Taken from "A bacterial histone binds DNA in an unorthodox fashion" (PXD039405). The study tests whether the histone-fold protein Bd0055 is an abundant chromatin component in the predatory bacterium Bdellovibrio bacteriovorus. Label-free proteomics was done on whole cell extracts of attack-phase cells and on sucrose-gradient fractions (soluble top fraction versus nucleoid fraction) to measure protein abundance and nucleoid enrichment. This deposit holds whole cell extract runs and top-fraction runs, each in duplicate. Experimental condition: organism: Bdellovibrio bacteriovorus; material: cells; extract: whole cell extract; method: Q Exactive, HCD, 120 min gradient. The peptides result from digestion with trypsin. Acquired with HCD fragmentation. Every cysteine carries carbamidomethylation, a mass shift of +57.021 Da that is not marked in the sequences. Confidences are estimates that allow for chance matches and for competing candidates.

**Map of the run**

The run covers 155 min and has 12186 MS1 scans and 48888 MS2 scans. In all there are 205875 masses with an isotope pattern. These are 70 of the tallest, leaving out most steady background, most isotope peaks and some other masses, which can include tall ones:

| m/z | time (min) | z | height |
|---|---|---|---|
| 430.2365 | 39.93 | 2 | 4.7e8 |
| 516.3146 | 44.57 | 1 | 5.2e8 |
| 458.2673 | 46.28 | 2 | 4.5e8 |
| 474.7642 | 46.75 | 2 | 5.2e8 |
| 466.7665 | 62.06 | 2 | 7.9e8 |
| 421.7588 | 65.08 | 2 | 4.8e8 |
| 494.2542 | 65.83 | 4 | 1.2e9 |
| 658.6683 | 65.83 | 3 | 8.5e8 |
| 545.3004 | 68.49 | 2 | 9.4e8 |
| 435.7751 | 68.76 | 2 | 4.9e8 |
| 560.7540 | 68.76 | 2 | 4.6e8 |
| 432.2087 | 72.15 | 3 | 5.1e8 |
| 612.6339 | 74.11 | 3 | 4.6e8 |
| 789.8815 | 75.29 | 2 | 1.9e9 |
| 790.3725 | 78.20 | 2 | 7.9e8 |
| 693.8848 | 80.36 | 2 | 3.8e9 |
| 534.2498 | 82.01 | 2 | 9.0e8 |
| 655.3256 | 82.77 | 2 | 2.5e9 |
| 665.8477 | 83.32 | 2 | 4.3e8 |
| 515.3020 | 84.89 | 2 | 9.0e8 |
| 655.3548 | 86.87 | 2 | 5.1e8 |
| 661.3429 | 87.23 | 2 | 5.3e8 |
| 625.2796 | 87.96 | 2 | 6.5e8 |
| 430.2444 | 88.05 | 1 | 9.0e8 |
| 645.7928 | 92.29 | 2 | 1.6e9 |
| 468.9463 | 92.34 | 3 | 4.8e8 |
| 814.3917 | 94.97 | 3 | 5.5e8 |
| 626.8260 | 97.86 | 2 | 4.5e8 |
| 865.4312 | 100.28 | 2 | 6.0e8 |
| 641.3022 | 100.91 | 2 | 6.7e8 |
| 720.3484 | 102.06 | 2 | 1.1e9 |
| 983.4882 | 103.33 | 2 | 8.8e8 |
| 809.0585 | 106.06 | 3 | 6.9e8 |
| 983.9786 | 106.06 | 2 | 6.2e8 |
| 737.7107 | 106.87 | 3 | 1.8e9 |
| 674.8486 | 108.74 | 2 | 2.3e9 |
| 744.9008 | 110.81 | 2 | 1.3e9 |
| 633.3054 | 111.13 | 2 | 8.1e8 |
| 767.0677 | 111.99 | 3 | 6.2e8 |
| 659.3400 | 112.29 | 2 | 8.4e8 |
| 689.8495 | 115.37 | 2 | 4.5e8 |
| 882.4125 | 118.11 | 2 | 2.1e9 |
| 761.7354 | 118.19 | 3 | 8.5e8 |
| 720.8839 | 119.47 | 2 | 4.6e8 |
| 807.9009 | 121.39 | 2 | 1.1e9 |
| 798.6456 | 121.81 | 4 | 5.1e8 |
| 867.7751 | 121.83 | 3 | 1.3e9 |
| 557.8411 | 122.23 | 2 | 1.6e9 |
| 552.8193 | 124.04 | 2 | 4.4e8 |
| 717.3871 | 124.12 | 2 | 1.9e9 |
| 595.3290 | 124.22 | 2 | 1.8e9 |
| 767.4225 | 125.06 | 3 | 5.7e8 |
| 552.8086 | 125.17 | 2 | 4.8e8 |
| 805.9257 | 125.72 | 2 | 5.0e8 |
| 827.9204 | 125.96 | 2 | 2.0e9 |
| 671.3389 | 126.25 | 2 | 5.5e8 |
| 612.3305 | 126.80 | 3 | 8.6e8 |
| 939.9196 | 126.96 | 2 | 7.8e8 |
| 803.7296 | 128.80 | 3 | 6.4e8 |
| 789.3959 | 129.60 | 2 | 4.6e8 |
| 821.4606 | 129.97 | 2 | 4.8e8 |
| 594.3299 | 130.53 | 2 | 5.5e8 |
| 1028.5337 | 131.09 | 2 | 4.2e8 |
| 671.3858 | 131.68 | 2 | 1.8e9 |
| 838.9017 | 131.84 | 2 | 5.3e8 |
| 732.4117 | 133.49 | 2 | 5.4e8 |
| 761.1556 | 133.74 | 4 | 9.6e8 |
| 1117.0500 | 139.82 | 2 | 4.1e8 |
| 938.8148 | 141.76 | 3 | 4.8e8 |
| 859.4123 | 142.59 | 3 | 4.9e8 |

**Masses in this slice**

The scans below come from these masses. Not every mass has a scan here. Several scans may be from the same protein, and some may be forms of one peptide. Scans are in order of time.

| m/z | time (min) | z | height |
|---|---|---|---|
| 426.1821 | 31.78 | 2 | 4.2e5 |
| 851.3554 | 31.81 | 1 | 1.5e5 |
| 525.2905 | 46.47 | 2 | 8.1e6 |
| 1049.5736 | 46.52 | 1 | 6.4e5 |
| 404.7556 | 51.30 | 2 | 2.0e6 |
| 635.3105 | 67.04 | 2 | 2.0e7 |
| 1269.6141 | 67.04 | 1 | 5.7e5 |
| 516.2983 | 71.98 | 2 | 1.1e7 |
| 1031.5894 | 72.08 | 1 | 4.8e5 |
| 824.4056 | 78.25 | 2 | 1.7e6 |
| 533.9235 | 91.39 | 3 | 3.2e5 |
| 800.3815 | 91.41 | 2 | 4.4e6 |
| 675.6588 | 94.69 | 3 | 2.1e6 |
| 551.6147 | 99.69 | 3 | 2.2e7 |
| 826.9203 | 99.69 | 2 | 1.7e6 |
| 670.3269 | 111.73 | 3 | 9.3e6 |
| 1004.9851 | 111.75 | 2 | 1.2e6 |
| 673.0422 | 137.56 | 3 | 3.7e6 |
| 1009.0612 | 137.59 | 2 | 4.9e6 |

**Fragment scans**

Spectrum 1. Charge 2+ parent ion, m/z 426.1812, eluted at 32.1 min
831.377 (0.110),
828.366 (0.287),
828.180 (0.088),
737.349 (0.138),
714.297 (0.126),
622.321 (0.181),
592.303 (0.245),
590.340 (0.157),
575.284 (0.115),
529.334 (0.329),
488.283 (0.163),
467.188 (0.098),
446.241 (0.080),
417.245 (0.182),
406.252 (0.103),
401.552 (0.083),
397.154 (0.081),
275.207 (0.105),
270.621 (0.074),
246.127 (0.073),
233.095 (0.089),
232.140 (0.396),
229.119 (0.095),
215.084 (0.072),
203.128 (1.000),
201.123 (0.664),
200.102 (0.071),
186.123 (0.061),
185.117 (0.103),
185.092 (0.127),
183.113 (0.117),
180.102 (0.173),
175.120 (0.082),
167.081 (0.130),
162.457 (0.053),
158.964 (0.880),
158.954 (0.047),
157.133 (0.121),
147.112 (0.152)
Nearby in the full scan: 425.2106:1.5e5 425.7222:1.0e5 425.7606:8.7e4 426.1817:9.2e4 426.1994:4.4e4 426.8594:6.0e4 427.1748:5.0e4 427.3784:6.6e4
Fragment annotation: 175.120 [y1] | 232.140 [y2] | 446.241 [y4] | 575.284 [y5]
Best candidate: M(+15.99)EEVDGR (confidence 90%)
Protein: 30S ribosomal protein S1 (rpsA, Q6MNP5)

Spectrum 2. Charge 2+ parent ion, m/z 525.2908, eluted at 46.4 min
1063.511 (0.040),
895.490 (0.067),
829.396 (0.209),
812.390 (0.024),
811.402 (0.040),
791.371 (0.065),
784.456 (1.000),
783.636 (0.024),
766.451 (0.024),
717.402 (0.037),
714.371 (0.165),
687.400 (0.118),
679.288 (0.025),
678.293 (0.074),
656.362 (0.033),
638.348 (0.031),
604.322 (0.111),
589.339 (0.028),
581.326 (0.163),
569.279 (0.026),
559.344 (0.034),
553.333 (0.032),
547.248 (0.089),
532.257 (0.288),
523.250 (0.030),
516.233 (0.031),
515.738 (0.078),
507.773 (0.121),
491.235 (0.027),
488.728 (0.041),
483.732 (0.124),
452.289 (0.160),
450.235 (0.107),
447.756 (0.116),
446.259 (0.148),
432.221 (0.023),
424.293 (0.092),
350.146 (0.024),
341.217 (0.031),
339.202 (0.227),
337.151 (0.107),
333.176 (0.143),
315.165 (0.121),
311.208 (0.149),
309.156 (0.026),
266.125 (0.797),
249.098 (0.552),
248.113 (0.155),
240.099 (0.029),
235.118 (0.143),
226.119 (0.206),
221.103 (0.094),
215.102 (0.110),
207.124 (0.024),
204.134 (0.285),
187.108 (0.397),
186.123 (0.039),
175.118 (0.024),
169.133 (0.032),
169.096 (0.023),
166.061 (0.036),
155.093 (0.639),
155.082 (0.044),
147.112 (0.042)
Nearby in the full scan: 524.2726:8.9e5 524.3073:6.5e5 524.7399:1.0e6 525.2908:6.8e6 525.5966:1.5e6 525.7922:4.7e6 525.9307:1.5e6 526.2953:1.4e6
Fragment annotation: 147.112 [y1] | 155.082 [PG internal] | 186.123 [y2-H2O] | 187.108 [y2-NH3] | 204.134 [y2] | 226.119 [QP internal] | 248.113 [b2-H2O] | 249.098 [b2-NH3] | 266.125 [b2] | 315.165 [y3-H2O] | 333.176 [y3] | 339.202 [PGAL internal] | 446.259 [y4] | 447.756 [y9-H2O 2+] | 452.289 [PGALL internal] | 491.235 [b5] | 559.344 [y5] | 581.326 [PGALLE internal] | 604.322 [b6] | 687.400 [y7] | 717.402 [b7] | 766.451 [y8-H2O] | 784.456 [y8] | 895.490 [y9-NH3]
Best candidate: HQPGALLEGK (confidence 99%)
Protein: 30S ribosomal protein S1 (rpsA, Q6MNP5)

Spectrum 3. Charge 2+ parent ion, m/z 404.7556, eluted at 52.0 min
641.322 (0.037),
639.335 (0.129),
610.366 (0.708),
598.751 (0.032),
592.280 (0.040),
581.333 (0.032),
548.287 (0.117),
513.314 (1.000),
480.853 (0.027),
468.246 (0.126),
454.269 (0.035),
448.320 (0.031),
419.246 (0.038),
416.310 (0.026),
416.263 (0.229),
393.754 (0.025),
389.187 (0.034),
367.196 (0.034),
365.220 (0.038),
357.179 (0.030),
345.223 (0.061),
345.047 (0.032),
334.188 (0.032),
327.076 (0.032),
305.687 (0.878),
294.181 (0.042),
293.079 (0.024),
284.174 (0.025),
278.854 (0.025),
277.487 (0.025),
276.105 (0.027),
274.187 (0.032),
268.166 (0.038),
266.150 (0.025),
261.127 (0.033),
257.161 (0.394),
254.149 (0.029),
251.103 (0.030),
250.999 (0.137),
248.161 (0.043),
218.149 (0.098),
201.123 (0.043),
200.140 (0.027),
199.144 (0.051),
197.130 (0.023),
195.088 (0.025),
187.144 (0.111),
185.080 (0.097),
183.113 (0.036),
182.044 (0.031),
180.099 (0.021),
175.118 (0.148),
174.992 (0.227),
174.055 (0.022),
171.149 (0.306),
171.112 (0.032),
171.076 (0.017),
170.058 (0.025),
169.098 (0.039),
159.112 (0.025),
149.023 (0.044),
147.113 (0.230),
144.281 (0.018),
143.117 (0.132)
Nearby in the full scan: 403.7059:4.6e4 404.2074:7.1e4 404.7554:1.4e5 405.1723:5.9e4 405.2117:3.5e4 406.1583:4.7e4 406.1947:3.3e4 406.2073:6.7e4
Fragment annotation: 143.117 [AV-CO internal] | 169.098 [PA internal] | 171.112 [AV internal] | 171.149 [a2] | 175.118 [y1] | 197.130 [VP internal] | 199.144 [b2] | 257.161 [y5 2+] | 266.150 [PPA internal] | 268.166 [PAV internal] | 294.181 [VPP internal] | 305.687 [y6 2+] | 345.223 [y3] | 365.220 [VPPA internal] | 416.263 [y4] | 513.314 [y5] | 610.366 [y6]
Best candidate: VVPPAVAR (confidence 65%); or VVPPAAVR (confidence 10%)
Protein: DapD protein (dapD, Q6MM68), if the peptide is right

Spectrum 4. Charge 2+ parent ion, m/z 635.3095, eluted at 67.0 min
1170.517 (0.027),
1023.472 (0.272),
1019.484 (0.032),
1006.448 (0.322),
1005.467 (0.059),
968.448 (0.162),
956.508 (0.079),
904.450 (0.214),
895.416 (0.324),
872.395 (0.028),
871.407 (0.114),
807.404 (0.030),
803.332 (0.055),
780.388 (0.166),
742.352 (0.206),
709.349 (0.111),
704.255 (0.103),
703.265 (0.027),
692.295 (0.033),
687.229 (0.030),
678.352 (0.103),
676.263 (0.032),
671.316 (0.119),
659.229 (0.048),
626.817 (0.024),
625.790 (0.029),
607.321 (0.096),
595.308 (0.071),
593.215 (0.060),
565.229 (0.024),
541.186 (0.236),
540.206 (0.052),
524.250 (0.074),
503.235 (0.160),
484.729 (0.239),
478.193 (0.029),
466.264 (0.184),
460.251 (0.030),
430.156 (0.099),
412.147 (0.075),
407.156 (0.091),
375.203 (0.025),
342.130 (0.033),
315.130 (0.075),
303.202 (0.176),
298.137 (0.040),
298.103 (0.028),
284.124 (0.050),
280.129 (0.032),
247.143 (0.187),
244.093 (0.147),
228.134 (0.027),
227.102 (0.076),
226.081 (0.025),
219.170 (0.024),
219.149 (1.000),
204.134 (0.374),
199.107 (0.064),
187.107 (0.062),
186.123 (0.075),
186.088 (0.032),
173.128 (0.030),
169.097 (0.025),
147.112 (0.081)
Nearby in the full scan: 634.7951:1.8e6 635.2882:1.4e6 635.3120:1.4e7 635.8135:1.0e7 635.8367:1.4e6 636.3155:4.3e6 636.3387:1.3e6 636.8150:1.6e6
Fragment annotation: 147.112 [y1] | 186.088 [AN internal] | 186.123 [y2-H2O] | 187.107 [y2-NH3] | 204.134 [y2] | 219.149 [a2] | 228.134 [VQ internal] | 244.093 [QD internal] | 247.143 [b2] | 303.202 [y3] | 315.130 [QDA internal] | 375.203 [b3] | 407.156 [NEY internal] | 430.156 [DANE internal] | 466.264 [y4] | 478.193 [ANEY internal] | 503.235 [y9-H2O 2+] | 595.308 [y5] | 709.349 [y6] | 780.388 [y7] | 895.416 [y8] | 1005.467 [y9-H2O] | 1006.448 [y9-NH3] | 1023.472 [y9]
Best candidate: FVQDANEYVGK (confidence 99%)
Protein: 30S ribosomal protein S1 (rpsA, Q6MNP5)

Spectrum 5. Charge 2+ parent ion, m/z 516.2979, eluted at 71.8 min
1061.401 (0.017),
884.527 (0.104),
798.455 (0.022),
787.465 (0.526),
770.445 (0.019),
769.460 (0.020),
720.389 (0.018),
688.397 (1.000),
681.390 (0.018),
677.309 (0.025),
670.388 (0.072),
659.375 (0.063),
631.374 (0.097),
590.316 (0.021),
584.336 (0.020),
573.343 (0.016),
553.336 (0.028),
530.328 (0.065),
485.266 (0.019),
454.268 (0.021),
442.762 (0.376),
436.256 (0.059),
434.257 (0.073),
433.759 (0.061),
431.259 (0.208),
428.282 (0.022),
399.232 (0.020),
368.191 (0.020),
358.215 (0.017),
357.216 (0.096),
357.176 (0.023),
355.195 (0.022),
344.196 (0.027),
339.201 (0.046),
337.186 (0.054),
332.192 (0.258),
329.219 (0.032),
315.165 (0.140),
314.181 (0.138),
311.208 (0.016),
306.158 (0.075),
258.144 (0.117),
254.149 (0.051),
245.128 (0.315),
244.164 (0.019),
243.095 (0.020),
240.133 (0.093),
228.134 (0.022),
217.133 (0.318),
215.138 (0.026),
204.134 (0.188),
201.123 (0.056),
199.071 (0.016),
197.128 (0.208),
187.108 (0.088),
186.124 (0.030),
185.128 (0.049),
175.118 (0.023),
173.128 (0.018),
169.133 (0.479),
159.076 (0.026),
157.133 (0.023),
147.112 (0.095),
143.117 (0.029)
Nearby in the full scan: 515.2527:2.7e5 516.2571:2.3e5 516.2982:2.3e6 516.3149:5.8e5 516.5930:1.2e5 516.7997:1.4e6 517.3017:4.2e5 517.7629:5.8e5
Fragment annotation: 147.112 [y1] | 159.076 [GT internal] | 169.133 [PV-CO internal] | 173.128 [TV-CO internal] | 186.124 [y2-H2O] | 187.108 [y2-NH3] | 197.128 [PV internal] | 201.123 [TV internal] | 204.134 [y2] | 217.133 [a2] | 228.134 [VQ internal] | 240.133 [VGT-H2O internal] | 245.128 [b2] | 254.149 [PVG internal] | 258.144 [VGT internal] | 314.181 [y3-H2O] | 315.165 [y3-NH3] | 332.192 [y3] | 344.196 [b3] | 355.195 [PVGT internal] | 431.259 [y4] | 433.759 [y9-H2O 2+] | 442.762 [y9 2+] | 454.268 [PVGTV internal] | 530.328 [y5] | 553.336 [PVGTVV internal] | 631.374 [y6] | 670.388 [y7-H2O] | 688.397 [y7] | 769.460 [y8-H2O] | 770.445 [y8-NH3] | 787.465 [y8]
Best candidate: FPVGTVVQGK (confidence 99%)
Protein: 30S ribosomal protein S1 (rpsA, Q6MNP5)

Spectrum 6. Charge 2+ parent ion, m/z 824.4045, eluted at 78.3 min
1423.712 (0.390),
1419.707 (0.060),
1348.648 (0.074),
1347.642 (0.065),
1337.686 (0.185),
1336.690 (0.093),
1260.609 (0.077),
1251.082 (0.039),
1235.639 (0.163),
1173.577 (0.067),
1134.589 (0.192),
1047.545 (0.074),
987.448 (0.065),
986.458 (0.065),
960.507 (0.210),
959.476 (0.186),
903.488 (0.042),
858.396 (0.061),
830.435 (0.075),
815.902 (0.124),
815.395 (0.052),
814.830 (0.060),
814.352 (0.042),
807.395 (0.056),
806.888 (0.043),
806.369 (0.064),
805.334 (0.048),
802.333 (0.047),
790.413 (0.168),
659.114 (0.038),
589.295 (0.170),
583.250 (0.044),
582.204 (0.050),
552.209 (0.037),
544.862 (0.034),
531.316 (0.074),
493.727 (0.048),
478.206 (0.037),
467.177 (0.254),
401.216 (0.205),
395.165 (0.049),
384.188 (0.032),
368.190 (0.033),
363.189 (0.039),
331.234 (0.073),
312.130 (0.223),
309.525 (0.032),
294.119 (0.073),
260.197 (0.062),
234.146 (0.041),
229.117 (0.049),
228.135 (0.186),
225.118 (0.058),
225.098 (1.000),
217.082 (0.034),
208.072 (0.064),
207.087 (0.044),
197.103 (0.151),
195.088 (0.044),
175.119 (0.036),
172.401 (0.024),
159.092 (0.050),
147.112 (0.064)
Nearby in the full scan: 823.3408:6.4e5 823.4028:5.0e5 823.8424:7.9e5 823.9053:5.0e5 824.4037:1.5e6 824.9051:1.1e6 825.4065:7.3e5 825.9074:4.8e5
Fragment annotation: 147.112 [y1] | 197.103 [a2] | 207.087 [b2-H2O] | 225.098 [b2] | 228.135 [GLG internal] | 260.197 [y2] | 294.119 [b3-H2O] | 312.130 [b3] | 331.234 [y3] | 395.165 [b4-H2O] | 493.727 [b11 2+] | 531.316 [y5] | 583.250 [b6-H2O] | 790.413 [y8] | 815.395 [prec-H2O 2+] | 815.902 [prec-NH3 2+] | 858.396 [b9] | 903.488 [y9] | 960.507 [y10] | 986.458 [b11] | 1047.545 [y11] | 1134.589 [y12] | 1235.639 [y13] | 1336.690 [y14] | 1423.712 [y15]
Best candidate: SHSTTSSGLGAMAEALK (confidence 99%)
Protein: 30S ribosomal protein S1 (rpsA, Q6MNP5)

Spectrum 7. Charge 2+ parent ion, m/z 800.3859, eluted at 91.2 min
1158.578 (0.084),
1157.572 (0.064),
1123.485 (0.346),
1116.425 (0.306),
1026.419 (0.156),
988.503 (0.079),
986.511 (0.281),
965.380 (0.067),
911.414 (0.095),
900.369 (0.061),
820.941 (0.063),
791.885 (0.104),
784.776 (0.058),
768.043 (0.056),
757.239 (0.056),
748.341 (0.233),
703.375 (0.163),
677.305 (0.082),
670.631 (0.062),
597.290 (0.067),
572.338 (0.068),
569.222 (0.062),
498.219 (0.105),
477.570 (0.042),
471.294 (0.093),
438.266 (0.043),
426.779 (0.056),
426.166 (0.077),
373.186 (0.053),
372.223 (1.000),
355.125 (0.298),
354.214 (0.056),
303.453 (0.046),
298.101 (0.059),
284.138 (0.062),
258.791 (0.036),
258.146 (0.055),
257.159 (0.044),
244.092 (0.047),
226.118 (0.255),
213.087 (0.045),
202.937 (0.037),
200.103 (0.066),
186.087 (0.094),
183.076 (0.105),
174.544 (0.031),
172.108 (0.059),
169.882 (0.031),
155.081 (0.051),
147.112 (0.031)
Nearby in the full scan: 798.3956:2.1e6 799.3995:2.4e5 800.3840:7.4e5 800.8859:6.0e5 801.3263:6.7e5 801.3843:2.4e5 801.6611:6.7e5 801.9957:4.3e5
Fragment annotation: 147.112 [y1] | 172.108 [a2] | 183.076 [b2-NH3] | 186.087 [GAG internal] | 200.103 [b2] | 226.118 [PQ internal] | 244.092 [ADG internal] | 257.159 [y2-H2O] | 258.146 [y2-NH3] | 284.138 [PW internal] | 298.101 [b3-NH3] | 354.214 [y3-H2O] | 355.125 [b4-NH3] | 372.223 [y3] | 471.294 [y4] | 572.338 [y5] | 703.375 [y6] | 986.511 [y8] | 1157.572 [y10] | 1158.578 [y10 iso1]
Best candidate: QADGAGNPWMTVPQK (confidence 99%)
Protein: 30S ribosomal protein S1 (rpsA, Q6MNP5)
Probable co-eluting peptide: DMGTHSADSVDYPDYADQVCR, 3+, precursor 801.33. Ions: 677.305 [y5] | 748.341 [y6] | 1116.425 [b11] | 1123.485 [y9]

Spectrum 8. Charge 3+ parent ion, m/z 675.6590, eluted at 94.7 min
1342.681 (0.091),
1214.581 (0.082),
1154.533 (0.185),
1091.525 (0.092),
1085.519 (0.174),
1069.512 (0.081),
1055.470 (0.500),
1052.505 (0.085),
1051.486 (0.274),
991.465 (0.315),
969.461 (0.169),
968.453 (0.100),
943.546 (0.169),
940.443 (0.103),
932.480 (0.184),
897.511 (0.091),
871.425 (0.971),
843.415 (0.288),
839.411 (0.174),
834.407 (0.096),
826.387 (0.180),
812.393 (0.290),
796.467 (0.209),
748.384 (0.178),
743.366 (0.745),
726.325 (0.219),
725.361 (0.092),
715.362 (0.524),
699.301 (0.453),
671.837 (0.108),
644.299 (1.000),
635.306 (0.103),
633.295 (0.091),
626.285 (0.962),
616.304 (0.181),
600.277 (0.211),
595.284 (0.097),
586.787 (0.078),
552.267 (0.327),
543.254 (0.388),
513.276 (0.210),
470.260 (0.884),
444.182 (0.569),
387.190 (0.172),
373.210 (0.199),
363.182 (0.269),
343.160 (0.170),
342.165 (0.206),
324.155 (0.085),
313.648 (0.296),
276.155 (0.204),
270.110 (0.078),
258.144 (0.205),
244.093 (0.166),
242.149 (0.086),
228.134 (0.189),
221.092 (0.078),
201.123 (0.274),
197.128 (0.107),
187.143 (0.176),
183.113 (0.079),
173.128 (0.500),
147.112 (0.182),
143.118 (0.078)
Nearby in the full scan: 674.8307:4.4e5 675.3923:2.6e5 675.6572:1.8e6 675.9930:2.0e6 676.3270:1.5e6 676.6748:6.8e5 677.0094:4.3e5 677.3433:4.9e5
Fragment annotation: 147.112 [y1] | 173.128 [VT-CO internal] | 183.113 [VT-H2O internal] | 201.123 [VT internal] | 228.134 [VQ internal] | 242.149 [QI internal] | 244.093 [DQ internal] | 258.144 [y2-H2O] | 276.155 [y2] | 313.648 [b6-H2O 2+] | 343.160 [QVD internal] | 363.182 [b7-H2O 2+] | 387.190 [y3-H2O] | 444.182 [b4] | 543.254 [b5] | 552.267 [y4] | 616.304 [a6] | 626.285 [b6-H2O] | 633.295 [y10-NH3 2+] | 635.306 [y5-CH4SO] | 644.299 [b6] | 699.301 [y5] | 725.361 [b7-H2O] | 743.366 [b7] | 748.384 [y6-CH4SO] | 812.393 [y6] | 871.425 [b8] | 940.443 [y7] | 991.465 [y8-CH4SO] | 1055.470 [y8] | 1085.519 [b10] | 1154.533 [y9]
Best candidate: RGDDVTVQVDQIM(+15.99)FEEK (confidence 99%)
Protein: 30S ribosomal protein S1 (rpsA, Q6MNP5)

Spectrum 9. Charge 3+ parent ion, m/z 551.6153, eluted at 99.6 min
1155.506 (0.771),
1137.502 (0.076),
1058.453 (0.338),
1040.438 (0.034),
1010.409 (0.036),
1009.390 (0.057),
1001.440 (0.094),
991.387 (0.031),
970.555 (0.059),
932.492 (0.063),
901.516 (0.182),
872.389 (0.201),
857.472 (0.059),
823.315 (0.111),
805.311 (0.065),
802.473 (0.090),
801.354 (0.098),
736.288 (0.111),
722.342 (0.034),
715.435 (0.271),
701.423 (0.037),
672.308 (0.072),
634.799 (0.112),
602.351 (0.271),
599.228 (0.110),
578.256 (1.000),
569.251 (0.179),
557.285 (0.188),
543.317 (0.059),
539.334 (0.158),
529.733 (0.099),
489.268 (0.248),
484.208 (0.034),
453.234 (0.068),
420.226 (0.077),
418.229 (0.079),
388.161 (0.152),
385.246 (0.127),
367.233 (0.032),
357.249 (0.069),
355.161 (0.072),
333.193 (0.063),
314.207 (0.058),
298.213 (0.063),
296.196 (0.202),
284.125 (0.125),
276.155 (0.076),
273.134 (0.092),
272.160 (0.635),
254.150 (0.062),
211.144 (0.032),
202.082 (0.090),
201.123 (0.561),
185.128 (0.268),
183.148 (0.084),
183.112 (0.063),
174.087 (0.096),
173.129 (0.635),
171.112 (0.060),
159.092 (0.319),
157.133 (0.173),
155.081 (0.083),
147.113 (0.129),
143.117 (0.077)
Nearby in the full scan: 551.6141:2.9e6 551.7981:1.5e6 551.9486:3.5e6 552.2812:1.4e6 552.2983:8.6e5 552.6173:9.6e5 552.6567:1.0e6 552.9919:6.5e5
Fragment annotation: 147.113 [y1] | 155.081 [PG internal] | 157.133 [LA-CO internal] | 159.092 [imm W] | 173.129 [a2] | 183.112 [b2-H2O] | 183.148 [LP-CO internal] | 185.128 [LA internal] | 201.123 [b2] | 211.144 [LP internal] | 254.150 [SLA-H2O internal] | 272.160 [SLA internal] | 284.125 [PGE internal] | 296.196 [b3-H2O] | 298.213 [LAL internal] | 314.207 [b3] | 333.193 [y2] | 355.161 [PGEA internal] | 357.249 [a4] | 367.233 [b4-H2O] | 385.246 [b4] | 420.226 [y3] | 529.733 [y9 2+] | 557.285 [y4] | 569.251 [y10-H2O 2+] | 578.256 [y10 2+] | 599.228 [PGEAED internal] | 634.799 [y11 2+] | 672.308 [y5] | 801.354 [y6] | 872.389 [y7] | 1001.440 [y8] | 1040.438 [y9-H2O] | 1058.453 [y9] | 1137.502 [y10-H2O] | 1155.506 [y10]
Best candidate: ISLALPGEAEDHSWK (confidence 99%)
Protein: 30S ribosomal protein S1 (rpsA, Q6MNP5)
Probable co-eluting peptide: NSWLLAAAEK, 2+, precursor 551.80. Ions: 202.082 [b2] | 276.155 [y2] | 388.161 [b3] | 418.229 [y4] | 489.268 [y5] | 602.351 [y6] | 715.435 [y7] | 901.516 [y8]

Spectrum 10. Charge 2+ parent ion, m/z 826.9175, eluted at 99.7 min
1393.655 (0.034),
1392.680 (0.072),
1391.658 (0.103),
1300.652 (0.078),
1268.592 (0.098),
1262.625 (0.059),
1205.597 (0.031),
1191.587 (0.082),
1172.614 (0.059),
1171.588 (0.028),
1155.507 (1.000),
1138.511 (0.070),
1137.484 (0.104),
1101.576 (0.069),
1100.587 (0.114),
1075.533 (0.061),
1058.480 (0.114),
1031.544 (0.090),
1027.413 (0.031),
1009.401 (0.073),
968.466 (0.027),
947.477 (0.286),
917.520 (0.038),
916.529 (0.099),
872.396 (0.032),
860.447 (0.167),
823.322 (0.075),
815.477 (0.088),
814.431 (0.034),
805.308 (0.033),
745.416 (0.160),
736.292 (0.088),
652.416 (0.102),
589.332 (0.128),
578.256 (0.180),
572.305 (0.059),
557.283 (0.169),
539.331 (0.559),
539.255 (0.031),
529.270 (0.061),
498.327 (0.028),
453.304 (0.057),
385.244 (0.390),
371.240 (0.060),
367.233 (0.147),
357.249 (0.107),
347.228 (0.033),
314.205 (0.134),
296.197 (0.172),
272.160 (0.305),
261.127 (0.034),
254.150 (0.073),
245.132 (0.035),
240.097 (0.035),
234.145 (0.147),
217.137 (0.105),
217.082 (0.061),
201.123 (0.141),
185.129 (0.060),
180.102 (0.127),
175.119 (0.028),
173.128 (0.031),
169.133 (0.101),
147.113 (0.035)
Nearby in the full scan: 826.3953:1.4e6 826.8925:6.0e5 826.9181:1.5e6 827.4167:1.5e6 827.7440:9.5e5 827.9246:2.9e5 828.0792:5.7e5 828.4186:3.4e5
Same neutral mass as scan 9, in a different charge state and at about the same time. Shared peaks include scan 9's b2, b3, b4, y1, y4, y7, y10 and y10 2+.
Fragment annotation: 147.113 [y1] | 173.128 [a2] | 201.123 [b2] | 254.150 [SLA-H2O internal] | 272.160 [SLA internal] | 296.197 [b3-H2O] | 314.205 [b3] | 357.249 [a4] | 367.233 [b4-H2O] | 385.244 [b4] | 498.327 [b5] | 557.283 [y4] | 578.256 [y10 2+] | 872.396 [y7] | 1137.484 [y10-H2O] | 1155.507 [y10] | 1268.592 [y11]
Best candidate: ISLALPGEAEDHSWK (confidence 98%)
Protein: 30S ribosomal protein S1 (rpsA, Q6MNP5)
Probable co-eluting peptide: LM(+15.99)EACDTYIPAPVR, 2+, precursor 826.40. Ions: 175.119 [y1] | 261.127 [b2] | 371.240 [y3] | 539.331 [y5] | 652.416 [y6] | 815.477 [y7] | 916.529 [y8] | 1031.544 [y9] | 1191.587 [y10] | 1262.625 [y11] | 1391.658 [y12]

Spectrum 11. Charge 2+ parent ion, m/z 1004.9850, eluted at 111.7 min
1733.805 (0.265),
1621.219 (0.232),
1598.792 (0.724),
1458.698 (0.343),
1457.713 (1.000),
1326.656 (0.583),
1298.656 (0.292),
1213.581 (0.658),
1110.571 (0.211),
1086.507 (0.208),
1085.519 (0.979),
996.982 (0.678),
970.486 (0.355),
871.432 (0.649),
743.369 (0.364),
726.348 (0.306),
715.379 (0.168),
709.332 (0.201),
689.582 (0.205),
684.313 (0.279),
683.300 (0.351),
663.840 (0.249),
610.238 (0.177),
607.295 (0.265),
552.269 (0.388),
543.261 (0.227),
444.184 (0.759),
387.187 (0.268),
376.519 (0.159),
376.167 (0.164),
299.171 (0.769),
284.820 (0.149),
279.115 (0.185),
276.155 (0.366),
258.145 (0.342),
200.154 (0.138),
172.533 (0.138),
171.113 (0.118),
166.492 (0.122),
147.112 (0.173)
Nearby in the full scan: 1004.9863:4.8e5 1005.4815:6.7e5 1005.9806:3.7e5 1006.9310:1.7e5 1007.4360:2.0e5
Relative to scan 8, this peptide measures about 16.00 Da lighter. Shared peaks include that scan's b4, b5, b7, b8, b10, y1, y2 and y4. Moved by the same mass: that scan's y5 to 683.300.
Fragment annotation: 147.112 [y1] | 258.145 [y2-H2O] | 276.155 [y2] | 279.115 [MF internal] | 387.187 [y3-H2O] | 444.184 [b4] | 543.261 [b5] | 552.269 [y4] | 607.295 [b11 2+] | 663.840 [b12 2+] | 683.300 [y5] | 715.379 [a7] | 726.348 [b7-NH3] | 743.369 [b7] | 871.432 [b8] | 970.486 [b9] | 1085.519 [b10] | 1213.581 [b11] | 1326.656 [b12] | 1457.713 [b13] | 1733.805 [b15]
Best candidate: RGDDVTVQVDQIMFEEK (confidence 99%)
Protein: 30S ribosomal protein S1 (rpsA, Q6MNP5)

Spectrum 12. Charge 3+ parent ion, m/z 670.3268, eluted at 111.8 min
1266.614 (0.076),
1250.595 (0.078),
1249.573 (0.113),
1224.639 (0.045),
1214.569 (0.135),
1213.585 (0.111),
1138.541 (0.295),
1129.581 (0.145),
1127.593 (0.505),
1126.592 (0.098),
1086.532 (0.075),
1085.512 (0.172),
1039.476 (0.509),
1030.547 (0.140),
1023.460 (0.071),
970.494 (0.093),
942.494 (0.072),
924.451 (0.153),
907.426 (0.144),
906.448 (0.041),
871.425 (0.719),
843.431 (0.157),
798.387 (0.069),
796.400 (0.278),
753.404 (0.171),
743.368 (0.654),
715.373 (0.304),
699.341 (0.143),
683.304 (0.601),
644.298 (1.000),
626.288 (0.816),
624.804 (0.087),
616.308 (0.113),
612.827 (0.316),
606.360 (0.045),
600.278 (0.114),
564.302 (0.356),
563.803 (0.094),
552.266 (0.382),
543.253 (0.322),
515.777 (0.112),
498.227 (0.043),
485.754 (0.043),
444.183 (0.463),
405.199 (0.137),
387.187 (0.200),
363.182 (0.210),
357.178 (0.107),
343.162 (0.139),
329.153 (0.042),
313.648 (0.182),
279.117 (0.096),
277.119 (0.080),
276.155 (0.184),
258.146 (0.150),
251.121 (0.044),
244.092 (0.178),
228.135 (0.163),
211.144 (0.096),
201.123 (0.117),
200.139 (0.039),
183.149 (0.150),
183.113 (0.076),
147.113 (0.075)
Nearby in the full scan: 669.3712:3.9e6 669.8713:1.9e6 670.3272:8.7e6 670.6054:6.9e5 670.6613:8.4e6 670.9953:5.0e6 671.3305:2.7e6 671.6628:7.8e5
Same neutral mass as scan 11, at another charge and at about the same time. Shared peaks include that scan's b8, b9, b10, b11, y1, y2, y4 and y5.
Fragment annotation: 147.113 [y1] | 183.113 [VT-H2O internal] | 200.139 [VQ-CO internal] | 201.123 [VT internal] | 228.135 [VQ internal] | 244.092 [DQ internal] | 251.121 [MF-CO internal] | 258.146 [y2-H2O] | 276.155 [y2] | 277.119 [FE internal] | 279.117 [MF internal] | 313.648 [b6-H2O 2+] | 329.153 [b3] | 343.162 [QVD internal] | 357.178 [DQI internal] | 363.182 [b7-H2O 2+] | 387.187 [y3-H2O] | 405.199 [y3] | 444.183 [b4] | 485.754 [b9 2+] | 543.253 [b5] | 552.266 [y4] | 616.308 [a6] | 624.804 [y10-H2O 2+] | 626.288 [b6-H2O] | 644.298 [b6] | 683.304 [y5] | 715.373 [a7] | 743.368 [b7] | 796.400 [y6] | 843.431 [a8] | 871.425 [b8] | 906.448 [y7-H2O] | 907.426 [y7-NH3] | 924.451 [y7] | 942.494 [a9] | 970.494 [b9] | 1039.476 [y8] | 1085.512 [b10] | 1138.541 [y9] | 1213.585 [b11] | 1249.573 [y10-NH3] | 1266.614 [y10]
Best candidate: RGDDVTVQVDQIMFEEK (confidence 99%)
Protein: 30S ribosomal protein S1 (rpsA, Q6MNP5)

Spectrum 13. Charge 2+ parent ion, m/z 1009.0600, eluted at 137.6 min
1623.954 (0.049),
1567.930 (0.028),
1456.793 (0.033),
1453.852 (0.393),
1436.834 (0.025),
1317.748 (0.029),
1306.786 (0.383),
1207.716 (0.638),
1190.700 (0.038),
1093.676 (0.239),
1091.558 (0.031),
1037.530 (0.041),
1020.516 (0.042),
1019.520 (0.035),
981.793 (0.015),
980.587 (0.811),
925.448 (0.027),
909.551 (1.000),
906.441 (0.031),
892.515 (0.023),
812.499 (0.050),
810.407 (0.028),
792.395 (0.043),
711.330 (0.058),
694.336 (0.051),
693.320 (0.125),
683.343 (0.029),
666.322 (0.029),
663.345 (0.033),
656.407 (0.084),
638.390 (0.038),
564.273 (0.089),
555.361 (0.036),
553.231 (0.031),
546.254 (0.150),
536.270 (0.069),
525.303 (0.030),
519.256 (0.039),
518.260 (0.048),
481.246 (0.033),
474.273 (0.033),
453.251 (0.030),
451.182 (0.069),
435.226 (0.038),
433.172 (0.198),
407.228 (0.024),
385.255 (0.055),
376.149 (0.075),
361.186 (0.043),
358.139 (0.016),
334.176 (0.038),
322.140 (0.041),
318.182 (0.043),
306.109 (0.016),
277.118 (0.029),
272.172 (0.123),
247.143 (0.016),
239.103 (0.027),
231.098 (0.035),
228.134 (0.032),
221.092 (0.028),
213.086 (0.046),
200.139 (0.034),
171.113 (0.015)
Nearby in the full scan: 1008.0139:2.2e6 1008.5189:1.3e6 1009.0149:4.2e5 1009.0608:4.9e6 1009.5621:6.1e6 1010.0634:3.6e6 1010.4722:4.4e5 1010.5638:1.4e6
Fragment annotation: 171.113 [GL internal] | 200.139 [NI-CO internal] | 213.086 [b2-H2O] | 221.092 [YG internal] | 228.134 [NI internal] | 231.098 [b2] | 247.143 [FV internal] | 272.172 [y2] | 318.182 [GLF internal] | 322.140 [TYG internal] | 334.176 [YGL internal] | 361.186 [FVN internal] | 376.149 [b3-H2O] | 385.255 [y3] | 433.172 [b4-H2O] | 435.226 [TYGL internal] | 451.182 [b4] | 474.273 [LFVN internal] | 481.246 [YGLF internal] | 525.303 [PGVTGL internal] | 536.270 [a5] | 546.254 [b5-H2O] | 555.361 [y5] | 564.273 [b5] | 656.407 [y6] | 683.343 [a6] | 693.320 [b6-H2O] | 711.330 [b6] | 792.395 [b7-H2O] | 810.407 [b7] | 812.499 [y8] | 892.515 [y9-NH3] | 906.441 [b8-H2O] | 909.551 [y9] | 980.587 [y10] | 1019.520 [b9-H2O] | 1020.516 [b9-H2O iso1] | 1037.530 [b9] | 1093.676 [y11] | 1190.700 [y12-NH3] | 1207.716 [y12] | 1306.786 [y13] | 1436.834 [y14-NH3] | 1453.852 [y14] | 1623.954 [y16]
Best candidate: ETYGLFVNIAPGVTGLLPR (confidence 99%)
Protein: 30S ribosomal protein S1 (rpsA, Q6MNP5)

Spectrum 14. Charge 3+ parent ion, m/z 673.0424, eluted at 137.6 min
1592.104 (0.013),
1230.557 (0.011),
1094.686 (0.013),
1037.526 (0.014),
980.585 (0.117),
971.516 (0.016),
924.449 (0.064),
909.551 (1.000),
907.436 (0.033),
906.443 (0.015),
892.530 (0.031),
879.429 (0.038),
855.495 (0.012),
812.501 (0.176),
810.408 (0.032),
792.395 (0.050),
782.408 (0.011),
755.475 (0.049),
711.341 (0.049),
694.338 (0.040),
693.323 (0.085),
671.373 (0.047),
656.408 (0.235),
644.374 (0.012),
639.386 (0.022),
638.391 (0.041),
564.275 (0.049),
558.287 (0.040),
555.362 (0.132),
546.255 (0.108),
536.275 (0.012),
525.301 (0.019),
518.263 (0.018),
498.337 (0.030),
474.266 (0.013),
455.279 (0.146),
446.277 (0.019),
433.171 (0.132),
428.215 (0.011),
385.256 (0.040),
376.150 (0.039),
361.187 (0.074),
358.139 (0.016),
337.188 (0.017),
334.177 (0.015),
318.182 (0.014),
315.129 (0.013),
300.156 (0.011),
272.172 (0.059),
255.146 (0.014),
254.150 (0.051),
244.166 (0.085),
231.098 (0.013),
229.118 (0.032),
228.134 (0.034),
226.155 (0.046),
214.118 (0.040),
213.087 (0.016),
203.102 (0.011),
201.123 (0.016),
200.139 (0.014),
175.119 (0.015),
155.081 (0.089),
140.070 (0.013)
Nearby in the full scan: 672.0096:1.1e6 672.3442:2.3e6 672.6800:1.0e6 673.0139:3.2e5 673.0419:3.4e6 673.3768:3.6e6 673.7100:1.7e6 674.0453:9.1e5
Same neutral mass as scan 13, in a different charge state and at about the same time. Recurring here: scan 13's b9, y2, y3, y5, y6, y8, y9 and y10.
Fragment annotation: 155.081 [PG internal] | 175.119 [y1] | 200.139 [NI-CO internal] | 201.123 [VT internal] | 203.102 [a2] | 213.087 [b2-H2O] | 214.118 [VN internal] | 228.134 [NI internal] | 231.098 [b2] | 254.150 [PGV internal] | 255.146 [y2-NH3] | 272.172 [y2] | 318.182 [GLF internal] | 334.177 [YGL internal] | 361.187 [FVN internal] | 376.150 [b3-H2O] | 385.256 [y3] | 433.171 [b4-H2O] | 446.277 [y9-H2O 2+] | 455.279 [y9 2+] | 498.337 [y4] | 525.301 [PGVTGL internal] | 536.275 [a5] | 546.255 [b5-H2O] | 555.362 [y5] | 564.275 [b5] | 638.391 [y6-H2O] | 639.386 [y6-NH3] | 656.408 [y6] | 693.323 [b6-H2O] | 711.341 [b6] | 755.475 [y7] | 782.408 [a7] | 792.395 [b7-H2O] | 810.408 [b7] | 812.501 [y8] | 892.530 [y9-NH3] | 906.443 [b8-H2O] | 909.551 [y9] | 924.449 [b8] | 980.585 [y10] | 1037.526 [b9]
Best candidate: ETYGLFVNIAPGVTGLLPR (confidence 99%)
Protein: 30S ribosomal protein S1 (rpsA, Q6MNP5)

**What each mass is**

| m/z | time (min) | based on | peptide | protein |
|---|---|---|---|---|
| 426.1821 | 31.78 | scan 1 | M(+15.99)EEVDGR | rpsA |
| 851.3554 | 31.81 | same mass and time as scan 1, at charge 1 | M(+15.99)EEVDGR | rpsA |
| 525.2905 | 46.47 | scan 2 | HQPGALLEGK | rpsA |
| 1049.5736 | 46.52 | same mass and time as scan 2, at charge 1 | HQPGALLEGK | rpsA |
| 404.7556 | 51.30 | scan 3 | VVPPAVAR (uncertain) | dapD, if the peptide is right |
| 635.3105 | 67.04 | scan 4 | FVQDANEYVGK | rpsA |
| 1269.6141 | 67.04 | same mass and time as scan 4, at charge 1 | FVQDANEYVGK | rpsA |
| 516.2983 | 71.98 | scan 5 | FPVGTVVQGK | rpsA |
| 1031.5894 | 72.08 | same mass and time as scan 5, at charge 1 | FPVGTVVQGK | rpsA |
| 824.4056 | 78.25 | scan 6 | SHSTTSSGLGAMAEALK | rpsA |
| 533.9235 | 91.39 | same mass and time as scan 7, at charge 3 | QADGAGNPWMTVPQK | rpsA |
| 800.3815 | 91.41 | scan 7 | QADGAGNPWMTVPQK | rpsA |
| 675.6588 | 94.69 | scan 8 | RGDDVTVQVDQIM(+15.99)FEEK | rpsA |
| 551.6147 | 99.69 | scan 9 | ISLALPGEAEDHSWK | rpsA |
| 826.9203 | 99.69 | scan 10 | ISLALPGEAEDHSWK | rpsA |
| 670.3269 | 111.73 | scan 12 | RGDDVTVQVDQIMFEEK | rpsA |
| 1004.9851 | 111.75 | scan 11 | RGDDVTVQVDQIMFEEK | rpsA |
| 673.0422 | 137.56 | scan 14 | ETYGLFVNIAPGVTGLLPR | rpsA |
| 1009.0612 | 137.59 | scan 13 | ETYGLFVNIAPGVTGLLPR | rpsA |

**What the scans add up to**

- Scans 1, 2, 4, 5, 6, 7, 8, 9, 10, 11, 12, 13 and 14: 9 peptides of 30S ribosomal protein S1 (rpsA, Q6MNP5). These scans cover residues 154-164, 203-212, 263-269, 278-302, 307-325, 342-358 and 360-391 of its 398 residues.